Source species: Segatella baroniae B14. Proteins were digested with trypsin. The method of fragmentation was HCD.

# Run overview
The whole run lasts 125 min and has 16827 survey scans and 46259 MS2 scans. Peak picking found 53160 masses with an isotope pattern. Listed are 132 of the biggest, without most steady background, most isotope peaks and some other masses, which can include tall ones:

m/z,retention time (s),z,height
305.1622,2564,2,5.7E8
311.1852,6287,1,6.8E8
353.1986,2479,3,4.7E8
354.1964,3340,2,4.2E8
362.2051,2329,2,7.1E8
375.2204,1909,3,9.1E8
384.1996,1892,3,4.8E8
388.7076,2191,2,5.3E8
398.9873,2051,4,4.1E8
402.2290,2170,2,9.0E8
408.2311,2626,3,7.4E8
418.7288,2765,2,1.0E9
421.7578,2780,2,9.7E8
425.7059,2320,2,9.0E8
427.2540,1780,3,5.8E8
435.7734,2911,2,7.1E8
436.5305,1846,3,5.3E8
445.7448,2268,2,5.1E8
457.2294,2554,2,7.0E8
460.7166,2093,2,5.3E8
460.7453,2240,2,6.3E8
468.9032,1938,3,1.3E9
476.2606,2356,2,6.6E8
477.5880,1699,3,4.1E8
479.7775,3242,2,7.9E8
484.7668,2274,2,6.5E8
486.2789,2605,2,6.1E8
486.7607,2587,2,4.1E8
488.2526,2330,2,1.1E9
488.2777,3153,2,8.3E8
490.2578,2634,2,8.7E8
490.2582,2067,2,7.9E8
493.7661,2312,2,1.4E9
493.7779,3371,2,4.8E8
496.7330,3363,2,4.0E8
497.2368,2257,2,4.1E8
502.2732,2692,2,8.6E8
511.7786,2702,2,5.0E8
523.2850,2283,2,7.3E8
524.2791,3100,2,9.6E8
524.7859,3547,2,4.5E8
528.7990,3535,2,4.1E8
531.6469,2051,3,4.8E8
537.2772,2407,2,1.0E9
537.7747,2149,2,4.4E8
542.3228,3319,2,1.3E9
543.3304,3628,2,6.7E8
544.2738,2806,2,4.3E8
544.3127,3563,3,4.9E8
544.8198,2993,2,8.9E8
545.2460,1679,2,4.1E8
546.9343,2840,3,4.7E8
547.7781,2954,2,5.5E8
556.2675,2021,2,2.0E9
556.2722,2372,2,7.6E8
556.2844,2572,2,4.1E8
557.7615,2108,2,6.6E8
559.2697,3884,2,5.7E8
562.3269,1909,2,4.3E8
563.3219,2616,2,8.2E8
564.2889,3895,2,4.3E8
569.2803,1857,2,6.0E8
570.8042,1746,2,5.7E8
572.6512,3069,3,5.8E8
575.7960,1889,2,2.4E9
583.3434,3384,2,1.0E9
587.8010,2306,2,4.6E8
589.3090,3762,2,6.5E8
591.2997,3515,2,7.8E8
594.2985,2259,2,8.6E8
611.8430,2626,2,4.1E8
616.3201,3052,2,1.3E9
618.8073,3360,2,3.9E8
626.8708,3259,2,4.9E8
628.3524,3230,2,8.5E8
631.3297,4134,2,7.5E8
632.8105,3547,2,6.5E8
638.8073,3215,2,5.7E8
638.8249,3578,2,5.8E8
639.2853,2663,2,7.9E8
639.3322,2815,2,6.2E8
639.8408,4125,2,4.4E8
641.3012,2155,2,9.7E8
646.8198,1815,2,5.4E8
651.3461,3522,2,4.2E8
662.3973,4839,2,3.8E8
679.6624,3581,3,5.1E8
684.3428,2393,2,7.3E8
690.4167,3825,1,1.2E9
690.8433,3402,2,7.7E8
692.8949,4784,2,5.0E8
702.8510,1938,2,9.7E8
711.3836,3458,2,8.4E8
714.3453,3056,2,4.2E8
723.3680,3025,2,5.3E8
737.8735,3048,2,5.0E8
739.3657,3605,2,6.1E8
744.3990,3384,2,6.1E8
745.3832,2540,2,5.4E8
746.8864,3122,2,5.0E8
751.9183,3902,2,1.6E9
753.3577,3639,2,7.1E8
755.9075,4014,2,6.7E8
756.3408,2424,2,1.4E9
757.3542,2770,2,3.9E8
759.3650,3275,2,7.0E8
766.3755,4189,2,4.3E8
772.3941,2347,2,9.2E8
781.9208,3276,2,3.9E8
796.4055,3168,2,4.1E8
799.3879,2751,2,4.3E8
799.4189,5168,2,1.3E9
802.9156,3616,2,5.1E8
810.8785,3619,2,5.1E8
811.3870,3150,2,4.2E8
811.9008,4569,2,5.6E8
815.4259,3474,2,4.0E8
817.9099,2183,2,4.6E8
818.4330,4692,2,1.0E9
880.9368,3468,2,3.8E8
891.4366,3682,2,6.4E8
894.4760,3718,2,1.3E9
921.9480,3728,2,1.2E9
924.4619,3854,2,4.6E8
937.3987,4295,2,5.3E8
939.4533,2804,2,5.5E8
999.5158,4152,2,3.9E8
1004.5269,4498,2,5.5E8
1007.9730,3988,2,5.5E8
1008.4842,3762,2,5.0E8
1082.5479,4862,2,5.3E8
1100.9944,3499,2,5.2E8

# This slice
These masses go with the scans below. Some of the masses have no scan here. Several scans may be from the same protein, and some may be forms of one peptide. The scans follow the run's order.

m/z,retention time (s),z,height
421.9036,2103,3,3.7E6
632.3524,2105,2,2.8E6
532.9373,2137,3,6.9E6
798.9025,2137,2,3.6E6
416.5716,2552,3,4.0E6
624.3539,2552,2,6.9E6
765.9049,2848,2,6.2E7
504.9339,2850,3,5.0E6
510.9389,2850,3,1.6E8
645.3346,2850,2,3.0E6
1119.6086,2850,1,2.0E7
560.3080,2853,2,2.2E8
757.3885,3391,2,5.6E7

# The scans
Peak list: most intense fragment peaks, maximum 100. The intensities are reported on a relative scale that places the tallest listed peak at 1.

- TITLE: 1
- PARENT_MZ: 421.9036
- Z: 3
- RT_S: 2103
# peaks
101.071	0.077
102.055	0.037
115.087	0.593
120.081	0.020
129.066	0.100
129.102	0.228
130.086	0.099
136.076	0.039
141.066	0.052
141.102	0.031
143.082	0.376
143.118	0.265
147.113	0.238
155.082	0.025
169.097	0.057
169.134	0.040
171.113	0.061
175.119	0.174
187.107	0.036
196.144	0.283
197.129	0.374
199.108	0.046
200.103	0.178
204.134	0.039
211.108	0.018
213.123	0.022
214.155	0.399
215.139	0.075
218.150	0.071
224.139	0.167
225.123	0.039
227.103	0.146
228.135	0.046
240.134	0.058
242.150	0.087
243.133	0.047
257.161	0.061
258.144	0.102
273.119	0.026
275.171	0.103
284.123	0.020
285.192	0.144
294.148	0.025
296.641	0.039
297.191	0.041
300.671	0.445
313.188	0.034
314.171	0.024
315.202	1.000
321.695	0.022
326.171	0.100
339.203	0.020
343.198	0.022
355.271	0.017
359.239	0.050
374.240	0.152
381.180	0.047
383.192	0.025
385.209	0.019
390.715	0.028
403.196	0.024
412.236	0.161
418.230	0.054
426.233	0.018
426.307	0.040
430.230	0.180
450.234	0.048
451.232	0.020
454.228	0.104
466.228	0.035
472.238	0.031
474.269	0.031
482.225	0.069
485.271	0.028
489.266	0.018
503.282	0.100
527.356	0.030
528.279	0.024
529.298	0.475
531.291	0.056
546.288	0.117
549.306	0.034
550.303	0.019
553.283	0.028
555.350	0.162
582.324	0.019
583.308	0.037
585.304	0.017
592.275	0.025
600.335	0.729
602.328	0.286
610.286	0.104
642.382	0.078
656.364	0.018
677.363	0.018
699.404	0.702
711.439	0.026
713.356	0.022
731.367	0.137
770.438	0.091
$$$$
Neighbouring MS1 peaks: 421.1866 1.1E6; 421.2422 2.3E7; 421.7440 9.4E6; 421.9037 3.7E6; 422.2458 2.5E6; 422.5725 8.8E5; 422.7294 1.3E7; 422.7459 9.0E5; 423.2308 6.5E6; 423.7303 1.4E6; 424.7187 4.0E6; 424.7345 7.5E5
Proposed sequence: KIIAEVGATSM(+15.99)K 90%
From: YqeY family protein (PBR_2748, D8DZ35, Segatella baroniae)
Matched peaks:
m/z 102.055: imm E
m/z 129.102: y(1)-H2O
m/z 130.086: y(1)-NH3
m/z 147.113: y(1)
m/z 169.134: b(3)-H2O 2+
m/z 294.148: y(2)
m/z 296.641: y(6)-H2O 2+
m/z 355.271: b(3)
m/z 381.180: y(3)
m/z 418.230: y(4)-CH4SO
m/z 426.307: b(4)
m/z 482.225: y(4)
m/z 489.266: y(5)-CH4SO
m/z 527.356: a(5)
m/z 546.288: y(6)-CH4SO
m/z 555.350: b(5)
m/z 592.275: y(6)-H2O
m/z 610.286: y(6)
m/z 711.439: b(7)
Probably mixed in: AAGIVDPAK, charge 2, m/z 421.24; its peaks: b(2) 143.082, b(3) 200.103, y(2) 218.150, b(4) 313.188, y(3) 315.202, y(4) 430.230, y(5) 529.298, y(6) 642.382, y(7) 699.404, y(8) 770.438

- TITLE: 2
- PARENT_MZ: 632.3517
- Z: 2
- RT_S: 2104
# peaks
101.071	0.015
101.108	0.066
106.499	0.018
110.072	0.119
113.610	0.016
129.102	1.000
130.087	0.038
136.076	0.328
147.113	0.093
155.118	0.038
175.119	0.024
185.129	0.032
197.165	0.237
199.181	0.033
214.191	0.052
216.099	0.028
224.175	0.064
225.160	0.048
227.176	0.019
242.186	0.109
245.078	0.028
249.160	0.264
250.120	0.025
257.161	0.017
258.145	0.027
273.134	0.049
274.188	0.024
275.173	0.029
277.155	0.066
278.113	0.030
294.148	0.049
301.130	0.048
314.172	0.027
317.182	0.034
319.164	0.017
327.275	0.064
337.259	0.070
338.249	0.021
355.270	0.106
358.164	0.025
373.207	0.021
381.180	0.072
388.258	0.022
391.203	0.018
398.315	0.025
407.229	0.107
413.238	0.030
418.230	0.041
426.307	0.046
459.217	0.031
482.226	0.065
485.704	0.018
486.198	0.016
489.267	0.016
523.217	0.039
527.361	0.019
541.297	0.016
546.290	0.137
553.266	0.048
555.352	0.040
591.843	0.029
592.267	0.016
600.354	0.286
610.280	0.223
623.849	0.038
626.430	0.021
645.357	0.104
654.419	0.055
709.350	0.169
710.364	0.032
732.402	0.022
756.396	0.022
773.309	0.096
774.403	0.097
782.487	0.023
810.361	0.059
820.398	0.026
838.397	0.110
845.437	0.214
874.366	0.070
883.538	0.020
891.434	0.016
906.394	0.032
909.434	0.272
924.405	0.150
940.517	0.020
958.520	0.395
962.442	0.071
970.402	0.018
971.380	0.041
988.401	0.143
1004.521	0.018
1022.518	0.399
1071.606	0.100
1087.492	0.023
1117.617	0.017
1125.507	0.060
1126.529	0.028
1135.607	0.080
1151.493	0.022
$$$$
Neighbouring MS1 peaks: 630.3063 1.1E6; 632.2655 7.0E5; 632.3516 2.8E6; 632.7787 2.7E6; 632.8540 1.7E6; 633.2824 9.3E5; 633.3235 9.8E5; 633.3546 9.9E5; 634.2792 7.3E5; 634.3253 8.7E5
The same neutral mass as scan 1, at another charge and at about the same time. The peaks in common include that scan's b(3), b(4), b(5), y(1), y(2), y(3), y(4) and y(6).
Proposed sequence: KIIAEVGATSM(+15.99)K 99%
From: YqeY family protein (PBR_2748, D8DZ35, Segatella baroniae)
Matched peaks:
m/z 101.108: a(1)
m/z 129.102: y(1)-H2O
m/z 130.087: y(1)-NH3
m/z 147.113: y(1)
m/z 214.191: a(2)
m/z 224.175: b(2)-H2O
m/z 225.160: b(2)-NH3
m/z 242.186: b(2)
m/z 294.148: y(2)
m/z 314.172: int. IAE
m/z 317.182: y(3)-CH4SO
m/z 327.275: a(3)
m/z 337.259: b(3)-H2O
m/z 355.270: b(3)
m/z 381.180: y(3)
m/z 398.315: a(4)
m/z 413.238: int. IAEV
m/z 418.230: y(4)-CH4SO
m/z 426.307: b(4)
m/z 482.226: y(4)
m/z 489.267: y(5)-CH4SO
m/z 546.290: y(6)-CH4SO
m/z 553.266: y(5)
m/z 555.352: b(5)
m/z 600.354: prec-CH4SO 2+
m/z 610.280: y(6)
m/z 645.357: y(7)-CH4SO
m/z 654.419: b(6)
m/z 709.350: y(7)
m/z 774.403: y(8)-CH4SO
m/z 838.397: y(8)
m/z 845.437: y(9)-CH4SO
m/z 909.434: y(9)
m/z 958.520: y(10)-CH4SO
m/z 1022.518: y(10)
m/z 1071.606: y(11)-CH4SO
m/z 1135.607: y(11)
Probably mixed in: LYNTYSGM(+15.99)GDK, charge 2, m/z 632.78; its peaks: b(2) 277.155, y(5) 523.217, y(7) 773.309, y(8) 874.366, y(9) 988.401

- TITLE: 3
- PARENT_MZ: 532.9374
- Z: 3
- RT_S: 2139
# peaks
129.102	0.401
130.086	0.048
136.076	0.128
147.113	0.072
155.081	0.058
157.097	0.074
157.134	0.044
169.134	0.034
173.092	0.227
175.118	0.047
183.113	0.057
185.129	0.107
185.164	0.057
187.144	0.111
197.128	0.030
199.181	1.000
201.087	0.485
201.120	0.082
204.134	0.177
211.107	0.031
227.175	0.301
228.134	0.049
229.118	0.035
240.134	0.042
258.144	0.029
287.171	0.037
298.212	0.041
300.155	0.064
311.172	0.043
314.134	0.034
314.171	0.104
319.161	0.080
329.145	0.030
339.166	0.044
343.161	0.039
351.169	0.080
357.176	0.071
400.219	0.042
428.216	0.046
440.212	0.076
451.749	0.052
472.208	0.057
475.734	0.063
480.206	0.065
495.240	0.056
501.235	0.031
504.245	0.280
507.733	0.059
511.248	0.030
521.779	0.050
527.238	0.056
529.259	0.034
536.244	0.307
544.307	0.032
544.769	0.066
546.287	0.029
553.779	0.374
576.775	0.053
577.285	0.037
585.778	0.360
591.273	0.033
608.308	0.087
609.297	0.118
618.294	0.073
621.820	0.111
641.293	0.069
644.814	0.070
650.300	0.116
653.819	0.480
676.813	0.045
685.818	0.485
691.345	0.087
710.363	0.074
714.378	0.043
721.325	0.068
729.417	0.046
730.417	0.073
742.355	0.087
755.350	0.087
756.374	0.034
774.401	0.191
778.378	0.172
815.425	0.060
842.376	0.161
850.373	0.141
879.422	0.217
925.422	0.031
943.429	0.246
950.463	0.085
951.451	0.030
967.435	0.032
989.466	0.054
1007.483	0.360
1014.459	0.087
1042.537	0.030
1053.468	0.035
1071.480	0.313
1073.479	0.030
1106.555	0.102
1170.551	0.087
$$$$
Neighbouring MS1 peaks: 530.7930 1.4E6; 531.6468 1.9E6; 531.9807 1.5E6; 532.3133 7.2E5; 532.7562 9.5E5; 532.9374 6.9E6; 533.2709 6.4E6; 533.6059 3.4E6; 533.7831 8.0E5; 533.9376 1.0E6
Proposed sequence: IIAEVGATSM(+15.99)KEM(+15.99)GK 99%
From: YqeY family protein (PBR_2748, D8DZ35, Segatella baroniae)
Matched peaks:
m/z 129.102: y(1)-H2O
m/z 130.086: y(1)-NH3
m/z 147.113: y(1)
m/z 155.081: int. AT-H2O
m/z 157.097: int. VG
m/z 157.134: int. IA-CO
m/z 173.092: int. AT
m/z 185.129: int. IA
m/z 199.181: a(2)
m/z 201.087: int. AE
m/z 204.134: y(2)
m/z 211.107: int. EV-H2O
m/z 227.175: b(2)
m/z 228.134: int. VGA
m/z 229.118: int. EV
m/z 240.134: int. KE-H2O
m/z 258.144: int. KE
m/z 287.171: y(3)-CH4SO
m/z 298.212: b(3)
m/z 300.155: int. AEV
m/z 314.171: int. IAE
m/z 351.169: y(3)
m/z 357.176: int. AEVG
m/z 475.734: y(9)-CH4SO 2+
m/z 495.240: y(14) 3+
m/z 504.245: y(10)-CH4SO 2+
m/z 507.733: y(9) 2+
m/z 527.238: y(10)-H2O 2+
m/z 536.244: y(10) 2+
m/z 544.307: y(5)-CH4SO
m/z 553.779: y(11)-CH4SO 2+
m/z 576.775: y(11)-H2O 2+
m/z 585.778: y(11) 2+
m/z 608.308: y(5)
m/z 641.293: y(12)-H2O 2+
m/z 650.300: y(12) 2+
m/z 653.819: y(13)-CH4SO 2+
m/z 676.813: y(13)-H2O 2+
m/z 685.818: y(13) 2+
m/z 691.345: y(6)-CH4SO
m/z 710.363: y(14)-CH4SO 2+
m/z 742.355: y(14) 2+
m/z 755.350: y(6)
m/z 778.378: y(7)-CH4SO
m/z 842.376: y(7)
m/z 879.422: y(8)-CH4SO
m/z 943.429: y(8)
m/z 950.463: y(9)-CH4SO
m/z 1007.483: y(10)-CH4SO
m/z 1014.459: y(9)
m/z 1053.468: y(10)-H2O
m/z 1071.480: y(10)
m/z 1106.555: y(11)-CH4SO
m/z 1170.551: y(11)

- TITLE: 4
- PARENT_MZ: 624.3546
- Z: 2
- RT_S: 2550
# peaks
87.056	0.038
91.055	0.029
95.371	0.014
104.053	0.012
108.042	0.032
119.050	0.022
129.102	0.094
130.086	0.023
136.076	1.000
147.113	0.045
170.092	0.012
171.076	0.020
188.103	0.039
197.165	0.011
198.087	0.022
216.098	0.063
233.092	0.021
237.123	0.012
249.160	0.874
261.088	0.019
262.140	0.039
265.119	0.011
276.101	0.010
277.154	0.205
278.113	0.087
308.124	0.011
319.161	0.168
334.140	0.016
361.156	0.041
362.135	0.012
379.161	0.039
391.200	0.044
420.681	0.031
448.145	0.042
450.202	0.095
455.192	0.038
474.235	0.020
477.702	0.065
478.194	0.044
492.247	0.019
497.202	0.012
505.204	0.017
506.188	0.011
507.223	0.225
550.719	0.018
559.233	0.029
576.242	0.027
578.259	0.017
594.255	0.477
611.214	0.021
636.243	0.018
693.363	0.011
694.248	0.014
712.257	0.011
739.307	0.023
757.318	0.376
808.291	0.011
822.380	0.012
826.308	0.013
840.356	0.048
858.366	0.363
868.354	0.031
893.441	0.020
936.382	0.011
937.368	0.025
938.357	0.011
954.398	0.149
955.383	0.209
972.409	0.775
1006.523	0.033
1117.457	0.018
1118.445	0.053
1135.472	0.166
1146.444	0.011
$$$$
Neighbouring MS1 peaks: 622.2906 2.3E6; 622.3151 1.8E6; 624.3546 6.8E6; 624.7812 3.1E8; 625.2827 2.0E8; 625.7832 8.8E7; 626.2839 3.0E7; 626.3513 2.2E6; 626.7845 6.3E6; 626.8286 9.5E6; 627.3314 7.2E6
Against scan 2, the neutral mass is about 15.99 Da lighter. Shared peaks include that scan's y(1). Moved by the same mass: that scan's y(7) to 693.363, y(9) to 893.441, y(10) to 1006.523.
Proposed sequence: KIIAEVGATSMK 90%
From: YqeY family protein (PBR_2748, D8DZ35, Segatella baroniae)
Matched peaks:
m/z 104.053: imm M
m/z 129.102: y(1)-H2O
m/z 130.086: y(1)-NH3
m/z 147.113: y(1)
m/z 693.363: y(7)
m/z 893.441: y(9)
m/z 1006.523: y(10)
Probably mixed in: LYNTYSGMGDK, charge 2, m/z 624.78; its peaks: y(2) 262.140, b(2) 277.154, y(3) 319.161, b(3) 391.200, y(4) 450.202, b(4) 492.247, y(5) 507.223, y(6) 594.255, y(7) 757.318, y(8) 858.366, y(9) 972.409, y(10) 1135.472

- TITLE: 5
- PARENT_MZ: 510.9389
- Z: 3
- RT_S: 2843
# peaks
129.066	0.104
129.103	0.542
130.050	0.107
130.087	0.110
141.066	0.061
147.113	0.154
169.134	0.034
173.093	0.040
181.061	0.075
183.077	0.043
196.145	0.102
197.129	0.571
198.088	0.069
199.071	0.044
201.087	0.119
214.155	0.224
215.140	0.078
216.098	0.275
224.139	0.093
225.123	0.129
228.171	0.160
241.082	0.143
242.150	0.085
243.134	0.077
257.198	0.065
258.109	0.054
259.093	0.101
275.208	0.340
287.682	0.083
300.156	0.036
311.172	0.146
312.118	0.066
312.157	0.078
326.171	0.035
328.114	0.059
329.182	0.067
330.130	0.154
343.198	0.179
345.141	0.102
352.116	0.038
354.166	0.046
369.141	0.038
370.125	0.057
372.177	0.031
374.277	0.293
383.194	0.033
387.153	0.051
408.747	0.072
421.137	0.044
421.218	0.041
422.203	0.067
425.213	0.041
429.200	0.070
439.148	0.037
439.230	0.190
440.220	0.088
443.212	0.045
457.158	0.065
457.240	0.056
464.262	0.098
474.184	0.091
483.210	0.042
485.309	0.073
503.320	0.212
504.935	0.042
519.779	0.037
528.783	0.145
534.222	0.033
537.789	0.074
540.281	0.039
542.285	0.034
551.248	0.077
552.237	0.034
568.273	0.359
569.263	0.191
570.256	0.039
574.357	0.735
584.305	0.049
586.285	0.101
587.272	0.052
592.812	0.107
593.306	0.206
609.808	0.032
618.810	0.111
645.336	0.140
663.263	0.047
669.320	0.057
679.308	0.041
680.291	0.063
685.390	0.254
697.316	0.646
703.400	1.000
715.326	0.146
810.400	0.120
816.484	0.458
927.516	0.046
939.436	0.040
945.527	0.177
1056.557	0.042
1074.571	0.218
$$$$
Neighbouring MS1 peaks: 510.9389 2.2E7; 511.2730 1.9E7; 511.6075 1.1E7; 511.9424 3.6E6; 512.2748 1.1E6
Proposed sequence: QLSQEEIEAEVKK 99%
From: YqeY family protein (PBR_2748, D8DZ35, Segatella baroniae)
Matched peaks:
m/z 129.103: y(1)-H2O
m/z 130.087: y(1)-NH3
m/z 147.113: y(1)
m/z 173.093: int. EA-CO
m/z 183.077: int. EA-H2O
m/z 198.088: int. SQ-H2O
m/z 201.087: int. EA
m/z 214.155: a(2)
m/z 215.140: int. EI-CO
m/z 216.098: int. SQ
m/z 224.139: b(2)-H2O
m/z 225.123: b(2)-NH3
m/z 228.171: int. VK
m/z 241.082: int. EE-H2O
m/z 242.150: b(2)
m/z 243.134: int. EI
m/z 257.198: y(2)-H2O
m/z 258.109: int. QE
m/z 259.093: int. EE
m/z 275.208: y(2)
m/z 287.682: y(5) 2+
m/z 300.156: int. AEV
m/z 311.172: b(3)-H2O
m/z 312.118: int. EAE-H2O
m/z 312.157: b(3)-NH3
m/z 329.182: b(3)
m/z 330.130: int. EAE
m/z 343.198: y(6)-H2O 2+
m/z 345.141: int. SQE
m/z 354.166: int. EEI-H2O
m/z 369.141: int. QEE-H2O
m/z 372.177: int. EEI
m/z 374.277: y(3)
m/z 387.153: int. QEE
m/z 408.747: y(7) 2+
m/z 429.200: int. EAEV
m/z 439.230: b(4)-H2O
m/z 440.220: b(4)-NH3
m/z 443.212: int. EIEA
m/z 457.240: b(4)
m/z 464.262: y(8)-H2O 2+
m/z 474.184: int. SQEE
m/z 485.309: y(4)-H2O
m/z 503.320: y(4)
m/z 504.935: prec-H2O 3+
m/z 528.783: y(9)-H2O 2+
m/z 537.789: y(9) 2+
m/z 568.273: b(5)-H2O
m/z 569.263: b(5)-NH3
m/z 574.357: y(5)
m/z 586.285: b(5)
m/z 592.812: y(10)-H2O 2+
m/z 593.306: y(10)-NH3 2+
m/z 645.336: y(11) 2+
m/z 685.390: y(6)-H2O
m/z 697.316: b(6)-H2O
m/z 703.400: y(6)
m/z 715.326: b(6)
m/z 810.400: b(7)-H2O
m/z 816.484: y(7)
m/z 927.516: y(8)-H2O
m/z 939.436: b(8)-H2O
m/z 945.527: y(8)
m/z 1056.557: y(9)-H2O
m/z 1074.571: y(9)

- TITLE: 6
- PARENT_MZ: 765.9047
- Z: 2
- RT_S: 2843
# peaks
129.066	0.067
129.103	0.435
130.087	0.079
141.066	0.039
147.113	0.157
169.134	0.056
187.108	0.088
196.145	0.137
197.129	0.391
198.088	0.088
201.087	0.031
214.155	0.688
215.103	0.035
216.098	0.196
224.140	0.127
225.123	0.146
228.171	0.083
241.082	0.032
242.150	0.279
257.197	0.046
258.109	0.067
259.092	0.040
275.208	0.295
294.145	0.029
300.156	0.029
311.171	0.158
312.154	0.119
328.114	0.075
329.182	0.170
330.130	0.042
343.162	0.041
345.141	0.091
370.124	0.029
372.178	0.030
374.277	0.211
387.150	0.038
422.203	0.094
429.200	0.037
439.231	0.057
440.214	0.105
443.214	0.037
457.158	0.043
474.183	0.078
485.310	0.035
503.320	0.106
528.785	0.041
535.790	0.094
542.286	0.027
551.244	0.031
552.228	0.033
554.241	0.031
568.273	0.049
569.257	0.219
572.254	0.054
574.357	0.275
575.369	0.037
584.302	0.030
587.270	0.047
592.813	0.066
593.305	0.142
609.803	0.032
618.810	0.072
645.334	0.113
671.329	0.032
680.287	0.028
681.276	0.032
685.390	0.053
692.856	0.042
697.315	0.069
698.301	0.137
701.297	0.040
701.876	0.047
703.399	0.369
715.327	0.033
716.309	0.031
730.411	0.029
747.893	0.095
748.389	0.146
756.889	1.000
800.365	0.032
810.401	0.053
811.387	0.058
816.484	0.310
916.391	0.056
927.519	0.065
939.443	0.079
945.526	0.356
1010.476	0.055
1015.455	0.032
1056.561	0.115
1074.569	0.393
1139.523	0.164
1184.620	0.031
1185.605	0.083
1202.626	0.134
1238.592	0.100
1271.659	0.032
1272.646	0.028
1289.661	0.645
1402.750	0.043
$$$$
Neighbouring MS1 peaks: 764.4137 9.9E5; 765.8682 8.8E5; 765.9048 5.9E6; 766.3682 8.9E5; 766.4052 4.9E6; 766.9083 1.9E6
The same neutral mass as scan 5, at another charge and at about the same time. The peaks in common include that scan's y(3), y(4), y(5), y(6), y(7), y(8), y(9) and y(11) 2+.
Proposed sequence: QLSQEEIEAEVKK 99%
From: YqeY family protein (PBR_2748, D8DZ35, Segatella baroniae)
Matched peaks:
m/z 129.103: y(1)-H2O
m/z 130.087: y(1)-NH3
m/z 147.113: y(1)
m/z 198.088: int. SQ-H2O
m/z 201.087: int. EA
m/z 214.155: a(2)
m/z 216.098: int. SQ
m/z 224.140: b(2)-H2O
m/z 225.123: b(2)-NH3
m/z 228.171: int. VK
m/z 241.082: int. EE-H2O
m/z 242.150: b(2)
m/z 257.197: y(2)-H2O
m/z 258.109: int. QE
m/z 259.092: int. EE
m/z 275.208: y(2)
m/z 300.156: int. AEV
m/z 311.171: b(3)-H2O
m/z 312.154: b(3)-NH3
m/z 329.182: b(3)
m/z 330.130: int. EAE
m/z 345.141: int. SQE
m/z 372.178: int. EEI
m/z 374.277: y(3)
m/z 387.150: int. QEE
m/z 429.200: int. EAEV
m/z 439.231: b(4)-H2O
m/z 440.214: b(4)-NH3
m/z 443.214: int. EIEA
m/z 474.183: int. SQEE
m/z 485.310: y(4)-H2O
m/z 503.320: y(4)
m/z 528.785: y(9)-H2O 2+
m/z 568.273: b(5)-H2O
m/z 569.257: b(5)-NH3
m/z 574.357: y(5)
m/z 592.813: y(10)-H2O 2+
m/z 593.305: y(10)-NH3 2+
m/z 645.334: y(11) 2+
m/z 685.390: y(6)-H2O
m/z 692.856: b(12) 2+
m/z 697.315: b(6)-H2O
m/z 698.301: b(6)-NH3
m/z 701.876: y(12) 2+
m/z 703.399: y(6)
m/z 715.327: b(6)
m/z 810.401: b(7)-H2O
m/z 811.387: b(7)-NH3
m/z 816.484: y(7)
m/z 927.519: y(8)-H2O
m/z 939.443: b(8)-H2O
m/z 945.526: y(8)
m/z 1010.476: b(9)-H2O
m/z 1056.561: y(9)-H2O
m/z 1074.569: y(9)
m/z 1139.523: b(10)-H2O
m/z 1184.620: y(10)-H2O
m/z 1185.605: y(10)-NH3
m/z 1202.626: y(10)
m/z 1238.592: b(11)-H2O
m/z 1271.659: y(11)-H2O
m/z 1289.661: y(11)
m/z 1402.750: y(12)

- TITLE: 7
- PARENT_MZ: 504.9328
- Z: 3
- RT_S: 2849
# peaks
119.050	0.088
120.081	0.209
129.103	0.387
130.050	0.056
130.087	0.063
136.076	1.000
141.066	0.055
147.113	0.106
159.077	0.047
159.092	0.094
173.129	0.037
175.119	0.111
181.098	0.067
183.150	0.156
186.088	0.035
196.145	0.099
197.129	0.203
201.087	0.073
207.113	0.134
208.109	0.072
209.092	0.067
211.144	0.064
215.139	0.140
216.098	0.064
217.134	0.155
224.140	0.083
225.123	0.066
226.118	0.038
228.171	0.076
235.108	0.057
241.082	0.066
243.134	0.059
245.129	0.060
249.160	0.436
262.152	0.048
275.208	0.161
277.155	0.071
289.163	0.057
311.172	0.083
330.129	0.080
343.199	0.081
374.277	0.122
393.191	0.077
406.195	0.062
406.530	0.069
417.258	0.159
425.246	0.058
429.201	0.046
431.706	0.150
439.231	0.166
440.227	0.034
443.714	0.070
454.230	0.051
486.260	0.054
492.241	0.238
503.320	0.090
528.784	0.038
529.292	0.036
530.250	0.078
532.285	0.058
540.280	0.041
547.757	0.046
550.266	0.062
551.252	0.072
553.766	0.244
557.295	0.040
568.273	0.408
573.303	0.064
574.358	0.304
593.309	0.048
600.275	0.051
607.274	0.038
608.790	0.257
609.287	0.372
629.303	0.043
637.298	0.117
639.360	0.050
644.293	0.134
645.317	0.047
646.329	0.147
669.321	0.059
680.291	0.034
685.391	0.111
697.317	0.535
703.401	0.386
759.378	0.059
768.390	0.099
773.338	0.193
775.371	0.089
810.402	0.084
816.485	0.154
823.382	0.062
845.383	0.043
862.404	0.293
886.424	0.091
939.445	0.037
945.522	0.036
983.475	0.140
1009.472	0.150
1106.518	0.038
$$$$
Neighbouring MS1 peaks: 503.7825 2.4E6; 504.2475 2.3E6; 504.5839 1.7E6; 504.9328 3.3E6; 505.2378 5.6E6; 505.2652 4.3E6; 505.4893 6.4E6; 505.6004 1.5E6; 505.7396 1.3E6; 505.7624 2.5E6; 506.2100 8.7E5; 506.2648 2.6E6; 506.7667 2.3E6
Relative to scan 6, the neutral mass is about 18.02 Da lighter. Recurring here: scan 6's y(1), y(2), y(3), y(4), y(5), y(6), y(7) and y(8). Moved by the same mass: that scan's b(6) to 697.317.
Proposed sequence: QLSQE(-18.01)EIEAEVKK 75%; alternatively QLS(-18.01)QEEIEAEVKK 10%
From: YqeY family protein (PBR_2748, D8DZ35, Segatella baroniae)
Matched peaks for the first candidate:
m/z 129.103: y(1)-H2O
m/z 130.087: y(1)-NH3
m/z 147.113: y(1)
m/z 224.140: b(2)-H2O
m/z 225.123: b(2)-NH3
m/z 275.208: y(2)
m/z 311.172: b(3)-H2O
m/z 330.129: int. EAE
m/z 343.199: y(6)-H2O 2+
m/z 374.277: y(3)
m/z 429.201: int. EAEV
m/z 439.231: b(4)-H2O
m/z 503.320: y(4)
m/z 528.784: y(9) 2+
m/z 540.280: a(5)
m/z 550.266: b(5)-H2O
m/z 551.252: b(5)-NH3
m/z 568.273: b(5)
m/z 574.358: y(5)
m/z 669.321: a(6)
m/z 680.291: b(6)-NH3
m/z 685.391: y(6)-H2O
m/z 697.317: b(6)
m/z 703.401: y(6)
m/z 810.402: b(7)
m/z 816.485: y(7)
m/z 939.445: b(8)
m/z 945.522: y(8)

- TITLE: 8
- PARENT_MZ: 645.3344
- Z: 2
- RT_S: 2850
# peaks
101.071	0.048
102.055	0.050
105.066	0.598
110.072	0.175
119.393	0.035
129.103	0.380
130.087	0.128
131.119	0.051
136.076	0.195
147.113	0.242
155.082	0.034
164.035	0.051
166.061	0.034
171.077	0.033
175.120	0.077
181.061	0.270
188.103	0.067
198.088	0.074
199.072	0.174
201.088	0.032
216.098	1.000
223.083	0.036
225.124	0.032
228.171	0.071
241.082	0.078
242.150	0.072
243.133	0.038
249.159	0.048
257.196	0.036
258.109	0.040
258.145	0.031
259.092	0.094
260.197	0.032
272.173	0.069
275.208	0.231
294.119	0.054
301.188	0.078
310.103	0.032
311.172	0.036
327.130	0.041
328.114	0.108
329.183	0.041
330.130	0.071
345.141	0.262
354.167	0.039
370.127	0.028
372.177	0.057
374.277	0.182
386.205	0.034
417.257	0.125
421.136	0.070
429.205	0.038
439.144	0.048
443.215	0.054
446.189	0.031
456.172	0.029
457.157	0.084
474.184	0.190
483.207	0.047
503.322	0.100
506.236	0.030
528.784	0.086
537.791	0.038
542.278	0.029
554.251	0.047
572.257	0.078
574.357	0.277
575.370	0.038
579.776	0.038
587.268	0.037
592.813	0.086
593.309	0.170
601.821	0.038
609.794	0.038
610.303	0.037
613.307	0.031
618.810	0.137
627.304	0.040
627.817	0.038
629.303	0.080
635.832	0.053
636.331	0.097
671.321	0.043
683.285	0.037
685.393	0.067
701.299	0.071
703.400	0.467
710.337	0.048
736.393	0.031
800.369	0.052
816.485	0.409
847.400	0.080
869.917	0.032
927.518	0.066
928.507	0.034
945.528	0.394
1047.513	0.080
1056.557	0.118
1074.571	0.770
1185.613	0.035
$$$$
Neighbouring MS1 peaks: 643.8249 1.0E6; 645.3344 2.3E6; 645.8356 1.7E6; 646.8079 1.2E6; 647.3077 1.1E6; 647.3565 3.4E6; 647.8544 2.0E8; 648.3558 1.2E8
Relative to scan 6, the neutral mass is about 241.14 Da lighter. The peaks in common include scan 6's y(2), y(3), y(4), y(5), y(6), y(7), y(8) and y(9). Moved by the same mass: scan 6's b(6) to 474.184 (b(4) here).
Proposed sequence: SQEEIEAEVKK 99%
From: YqeY family protein (PBR_2748, D8DZ35, Segatella baroniae)
Matched peaks:
m/z 101.071: imm Q
m/z 102.055: imm E
m/z 129.103: y(1)-H2O
m/z 130.087: y(1)-NH3
m/z 147.113: y(1)
m/z 188.103: a(2)
m/z 198.088: b(2)-H2O
m/z 199.072: b(2)-NH3
m/z 201.088: int. EA
m/z 216.098: b(2)
m/z 225.124: int. EI-H2O
m/z 228.171: int. VK
m/z 241.082: int. EE-H2O
m/z 243.133: int. EI
m/z 257.196: y(2)-H2O
m/z 258.109: int. QE
m/z 259.092: int. EE
m/z 275.208: y(2)
m/z 327.130: b(3)-H2O
m/z 328.114: b(3)-NH3
m/z 330.130: int. EAE
m/z 345.141: b(3)
m/z 354.167: int. EEI-H2O
m/z 372.177: int. EEI
m/z 374.277: y(3)
m/z 443.215: int. EIEA
m/z 446.189: a(4)
m/z 456.172: b(4)-H2O
m/z 457.157: b(4)-NH3
m/z 474.184: b(4)
m/z 503.322: y(4)
m/z 528.784: y(9)-H2O 2+
m/z 537.791: y(9) 2+
m/z 574.357: y(5)
m/z 587.268: b(5)
m/z 592.813: y(10)-H2O 2+
m/z 593.309: y(10)-NH3 2+
m/z 601.821: y(10) 2+
m/z 636.331: prec-H2O 2+
m/z 685.393: y(6)-H2O
m/z 703.400: y(6)
m/z 816.485: y(7)
m/z 927.518: y(8)-H2O
m/z 928.507: y(8)-NH3
m/z 945.528: y(8)
m/z 1056.557: y(9)-H2O
m/z 1074.571: y(9)
m/z 1185.613: y(10)-NH3

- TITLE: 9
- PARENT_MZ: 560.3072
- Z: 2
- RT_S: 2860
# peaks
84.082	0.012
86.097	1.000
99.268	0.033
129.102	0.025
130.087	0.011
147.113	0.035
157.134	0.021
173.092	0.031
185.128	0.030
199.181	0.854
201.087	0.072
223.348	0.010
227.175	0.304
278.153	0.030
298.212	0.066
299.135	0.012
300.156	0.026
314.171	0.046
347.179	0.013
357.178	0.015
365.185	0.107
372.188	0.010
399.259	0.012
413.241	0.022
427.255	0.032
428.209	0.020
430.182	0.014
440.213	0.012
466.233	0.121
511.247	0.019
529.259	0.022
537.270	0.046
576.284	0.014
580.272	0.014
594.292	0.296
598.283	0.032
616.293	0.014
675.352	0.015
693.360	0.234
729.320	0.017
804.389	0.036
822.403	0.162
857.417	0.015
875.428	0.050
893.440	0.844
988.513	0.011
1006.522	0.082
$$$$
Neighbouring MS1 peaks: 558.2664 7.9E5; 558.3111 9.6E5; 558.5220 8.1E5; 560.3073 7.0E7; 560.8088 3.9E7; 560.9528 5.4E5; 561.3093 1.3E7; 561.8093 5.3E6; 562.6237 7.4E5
Against scan 4, this peptide measures about 128.09 Da lighter. The peaks in common include that scan's y(1), y(7), y(9) and y(10).
Proposed sequence: IIAEVGATSMK 99%
From: YqeY family protein (PBR_2748, D8DZ35, Segatella baroniae)
Matched peaks:
m/z 84.082: imm K-NH3
m/z 86.097: imm L/I
m/z 129.102: y(1)-H2O
m/z 130.087: y(1)-NH3
m/z 147.113: y(1)
m/z 157.134: int. IA-CO
m/z 173.092: int. AT
m/z 185.128: int. IA
m/z 199.181: a(2)
m/z 201.087: int. AE
m/z 227.175: b(2)
m/z 278.153: y(2)
m/z 298.212: b(3)
m/z 300.156: int. AEV
m/z 314.171: int. IAE
m/z 357.178: int. AEVG
m/z 365.185: y(3)
m/z 399.259: a(4)
m/z 413.241: int. IAEV
m/z 427.255: b(4)
m/z 466.233: y(4)
m/z 537.270: y(5)
m/z 576.284: y(6)-H2O
m/z 594.292: y(6)
m/z 675.352: y(7)-H2O
m/z 693.360: y(7)
m/z 804.389: y(8)-H2O
m/z 822.403: y(8)
m/z 875.428: y(9)-H2O
m/z 893.440: y(9)
m/z 988.513: y(10)-H2O
m/z 1006.522: y(10)

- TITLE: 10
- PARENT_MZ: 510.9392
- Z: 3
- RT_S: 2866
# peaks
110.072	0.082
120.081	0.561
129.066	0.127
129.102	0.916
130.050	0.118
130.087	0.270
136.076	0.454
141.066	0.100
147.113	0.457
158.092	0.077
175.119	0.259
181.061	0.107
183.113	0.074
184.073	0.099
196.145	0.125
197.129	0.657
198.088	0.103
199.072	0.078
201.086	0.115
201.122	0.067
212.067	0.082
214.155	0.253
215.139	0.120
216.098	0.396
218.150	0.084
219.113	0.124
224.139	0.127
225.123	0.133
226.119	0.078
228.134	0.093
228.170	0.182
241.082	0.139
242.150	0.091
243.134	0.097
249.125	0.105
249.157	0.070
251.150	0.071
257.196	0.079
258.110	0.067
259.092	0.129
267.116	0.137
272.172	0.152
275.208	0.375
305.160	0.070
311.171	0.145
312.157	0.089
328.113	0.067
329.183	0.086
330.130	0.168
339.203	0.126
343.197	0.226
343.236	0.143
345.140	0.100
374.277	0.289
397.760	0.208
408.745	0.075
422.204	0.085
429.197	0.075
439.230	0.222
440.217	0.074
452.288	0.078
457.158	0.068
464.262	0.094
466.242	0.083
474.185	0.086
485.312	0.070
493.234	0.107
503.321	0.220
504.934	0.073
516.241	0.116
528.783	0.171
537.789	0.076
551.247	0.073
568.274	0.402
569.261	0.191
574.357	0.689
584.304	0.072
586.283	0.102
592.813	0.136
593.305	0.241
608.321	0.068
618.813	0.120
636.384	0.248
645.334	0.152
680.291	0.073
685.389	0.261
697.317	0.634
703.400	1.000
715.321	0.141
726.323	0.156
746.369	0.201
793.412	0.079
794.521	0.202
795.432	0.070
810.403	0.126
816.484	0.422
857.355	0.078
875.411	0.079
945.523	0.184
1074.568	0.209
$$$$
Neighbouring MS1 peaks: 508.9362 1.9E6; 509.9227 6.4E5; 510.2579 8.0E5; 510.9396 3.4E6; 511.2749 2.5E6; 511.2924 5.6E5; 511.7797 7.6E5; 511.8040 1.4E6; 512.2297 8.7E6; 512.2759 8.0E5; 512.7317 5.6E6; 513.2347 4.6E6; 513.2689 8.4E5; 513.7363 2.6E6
Same precursor as scan 5 and at about the same time. Recurring here: scan 5's y(5), y(6), y(7), y(7) 2+, y(8), y(9), y(9) 2+ and y(11) 2+.
Proposed sequence: QLSQEEIEAEVKK 99%
From: YqeY family protein (PBR_2748, D8DZ35, Segatella baroniae)
Matched peaks:
m/z 129.102: y(1)-H2O
m/z 130.087: y(1)-NH3
m/z 147.113: y(1)
m/z 183.113: int. LS-H2O
m/z 198.088: int. SQ-H2O
m/z 201.086: int. EA
m/z 201.122: int. LS
m/z 214.155: a(2)
m/z 215.139: int. EI-CO
m/z 216.098: int. SQ
m/z 224.139: b(2)-H2O
m/z 225.123: b(2)-NH3
m/z 228.170: int. VK
m/z 241.082: int. EE-H2O
m/z 242.150: b(2)
m/z 243.134: int. EI
m/z 257.196: y(2)-H2O
m/z 258.110: int. QE
m/z 259.092: int. EE
m/z 275.208: y(2)
m/z 311.171: b(3)-H2O
m/z 312.157: b(3)-NH3
m/z 329.183: b(3)
m/z 330.130: int. EAE
m/z 343.197: y(6)-H2O 2+
m/z 345.140: int. SQE
m/z 374.277: y(3)
m/z 408.745: y(7) 2+
m/z 429.197: int. EAEV
m/z 439.230: b(4)-H2O
m/z 440.217: b(4)-NH3
m/z 464.262: y(8)-H2O 2+
m/z 474.185: int. SQEE
m/z 485.312: y(4)-H2O
m/z 503.321: y(4)
m/z 504.934: prec-H2O 3+
m/z 528.783: y(9)-H2O 2+
m/z 537.789: y(9) 2+
m/z 568.274: b(5)-H2O
m/z 569.261: b(5)-NH3
m/z 574.357: y(5)
m/z 586.283: b(5)
m/z 592.813: y(10)-H2O 2+
m/z 593.305: y(10)-NH3 2+
m/z 645.334: y(11) 2+
m/z 685.389: y(6)-H2O
m/z 697.317: b(6)-H2O
m/z 703.400: y(6)
m/z 715.321: b(6)
m/z 810.403: b(7)-H2O
m/z 816.484: y(7)
m/z 945.523: y(8)
m/z 1074.568: y(9)

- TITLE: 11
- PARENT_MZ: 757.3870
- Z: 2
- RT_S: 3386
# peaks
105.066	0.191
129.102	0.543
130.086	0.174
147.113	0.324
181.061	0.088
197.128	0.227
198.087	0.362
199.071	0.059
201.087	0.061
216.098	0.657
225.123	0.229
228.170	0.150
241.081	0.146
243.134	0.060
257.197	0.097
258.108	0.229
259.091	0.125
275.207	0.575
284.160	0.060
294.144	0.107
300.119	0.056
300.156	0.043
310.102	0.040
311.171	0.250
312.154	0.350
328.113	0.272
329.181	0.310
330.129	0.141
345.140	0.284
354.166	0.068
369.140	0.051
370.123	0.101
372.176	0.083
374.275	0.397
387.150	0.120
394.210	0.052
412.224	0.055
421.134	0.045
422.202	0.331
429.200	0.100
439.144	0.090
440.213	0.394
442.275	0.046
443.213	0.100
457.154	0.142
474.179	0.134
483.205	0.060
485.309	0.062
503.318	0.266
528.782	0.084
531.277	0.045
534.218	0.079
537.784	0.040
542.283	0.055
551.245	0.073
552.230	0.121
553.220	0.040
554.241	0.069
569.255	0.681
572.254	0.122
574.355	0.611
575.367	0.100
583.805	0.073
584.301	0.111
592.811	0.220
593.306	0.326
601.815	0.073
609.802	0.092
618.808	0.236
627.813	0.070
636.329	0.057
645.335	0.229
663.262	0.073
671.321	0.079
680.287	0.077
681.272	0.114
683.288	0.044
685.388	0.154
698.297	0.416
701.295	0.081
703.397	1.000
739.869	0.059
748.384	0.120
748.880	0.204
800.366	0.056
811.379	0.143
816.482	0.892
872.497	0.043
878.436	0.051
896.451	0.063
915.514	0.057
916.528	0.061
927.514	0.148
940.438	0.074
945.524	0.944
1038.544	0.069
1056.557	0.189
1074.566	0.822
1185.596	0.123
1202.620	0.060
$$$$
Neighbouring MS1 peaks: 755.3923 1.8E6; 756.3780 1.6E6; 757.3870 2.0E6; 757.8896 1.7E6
Compared with scan 6, the neutral mass is about 17.04 Da lighter. The peaks in common include scan 6's y(4), y(5), y(6), y(7), y(8), y(9), y(10) and y(11) 2+. Moved by the same mass: that scan's b(3) to 312.154, b(6) to 698.297.
Proposed sequence: (-17.03)-QLSQEEIEAEVKK 99%
From: YqeY family protein (PBR_2748, D8DZ35, Segatella baroniae)
Matched peaks:
m/z 129.102: y(1)-H2O
m/z 130.086: y(1)-NH3
m/z 147.113: y(1)
m/z 197.128: a(2)
m/z 198.087: int. SQ-H2O
m/z 201.087: int. EA
m/z 216.098: int. SQ
m/z 225.123: b(2)
m/z 228.170: int. VK
m/z 241.081: int. EE-H2O
m/z 243.134: int. EI
m/z 257.197: y(2)-H2O
m/z 258.108: int. QE
m/z 259.091: int. EE
m/z 275.207: y(2)
m/z 284.160: a(3)
m/z 294.144: b(3)-H2O
m/z 300.156: int. AEV
m/z 311.171: int. LSQ-H2O
m/z 312.154: b(3)
m/z 329.181: int. LSQ
m/z 330.129: int. EAE
m/z 345.140: int. SQE
m/z 354.166: int. EEI-H2O
m/z 369.140: int. QEE-H2O
m/z 372.176: int. EEI
m/z 374.275: y(3)
m/z 387.150: int. QEE
m/z 422.202: b(4)-H2O
m/z 429.200: int. EAEV
m/z 440.213: b(4)
m/z 443.213: int. EIEA
m/z 474.179: int. SQEE
m/z 485.309: y(4)-H2O
m/z 503.318: y(4)
m/z 528.782: y(9)-H2O 2+
m/z 537.784: y(9) 2+
m/z 551.245: b(5)-H2O
m/z 552.230: b(5)-NH3
m/z 569.255: b(5)
m/z 574.355: y(5)
m/z 592.811: y(10)-H2O 2+
m/z 593.306: y(10)-NH3 2+
m/z 601.815: y(10) 2+
m/z 636.329: y(11)-H2O 2+
m/z 645.335: y(11) 2+
m/z 680.287: b(6)-H2O
m/z 681.272: b(6)-NH3
m/z 685.388: y(6)-H2O
m/z 698.297: b(6)
m/z 703.397: y(6)
m/z 748.384: prec-H2O 2+
m/z 748.880: prec-NH3 2+
m/z 811.379: b(7)
m/z 816.482: y(7)
m/z 927.514: y(8)-H2O
m/z 945.524: y(8)
m/z 1056.557: y(9)-H2O
m/z 1074.566: y(9)
m/z 1185.596: y(10)-NH3
m/z 1202.620: y(10)

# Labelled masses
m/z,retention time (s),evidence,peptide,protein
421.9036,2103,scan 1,KIIAEVGATSM(+15.99)K,YqeY family protein (D8DZ35)
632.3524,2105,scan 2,KIIAEVGATSM(+15.99)K,YqeY family protein (D8DZ35)
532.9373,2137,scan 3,IIAEVGATSM(+15.99)KEM(+15.99)GK,YqeY family protein (D8DZ35)
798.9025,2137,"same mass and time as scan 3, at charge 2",IIAEVGATSM(+15.99)KEM(+15.99)GK,YqeY family protein (D8DZ35)
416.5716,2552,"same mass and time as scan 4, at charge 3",KIIAEVGATSMK,YqeY family protein (D8DZ35)
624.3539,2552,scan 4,KIIAEVGATSMK,YqeY family protein (D8DZ35)
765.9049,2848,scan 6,QLSQEEIEAEVKK,YqeY family protein (D8DZ35)
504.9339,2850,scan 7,QLSQE(-18.01)EIEAEVKK (site uncertain),YqeY family protein (D8DZ35)
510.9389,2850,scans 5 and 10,QLSQEEIEAEVKK,YqeY family protein (D8DZ35)
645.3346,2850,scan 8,SQEEIEAEVKK,YqeY family protein (D8DZ35)
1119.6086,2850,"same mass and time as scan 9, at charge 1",IIAEVGATSMK,YqeY family protein (D8DZ35)
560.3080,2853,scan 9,IIAEVGATSMK,YqeY family protein (D8DZ35)
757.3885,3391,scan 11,(-17.03)-QLSQEEIEAEVKK,YqeY family protein (D8DZ35)

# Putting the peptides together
- Scans 1, 2, 3, 4, 5, 6, 7, 8, 9, 10 and 11: 5 peptides of YqeY family protein (PBR_2748, D8DZ35, Segatella baroniae). These scans cover residues 95-122 of its 149 residues.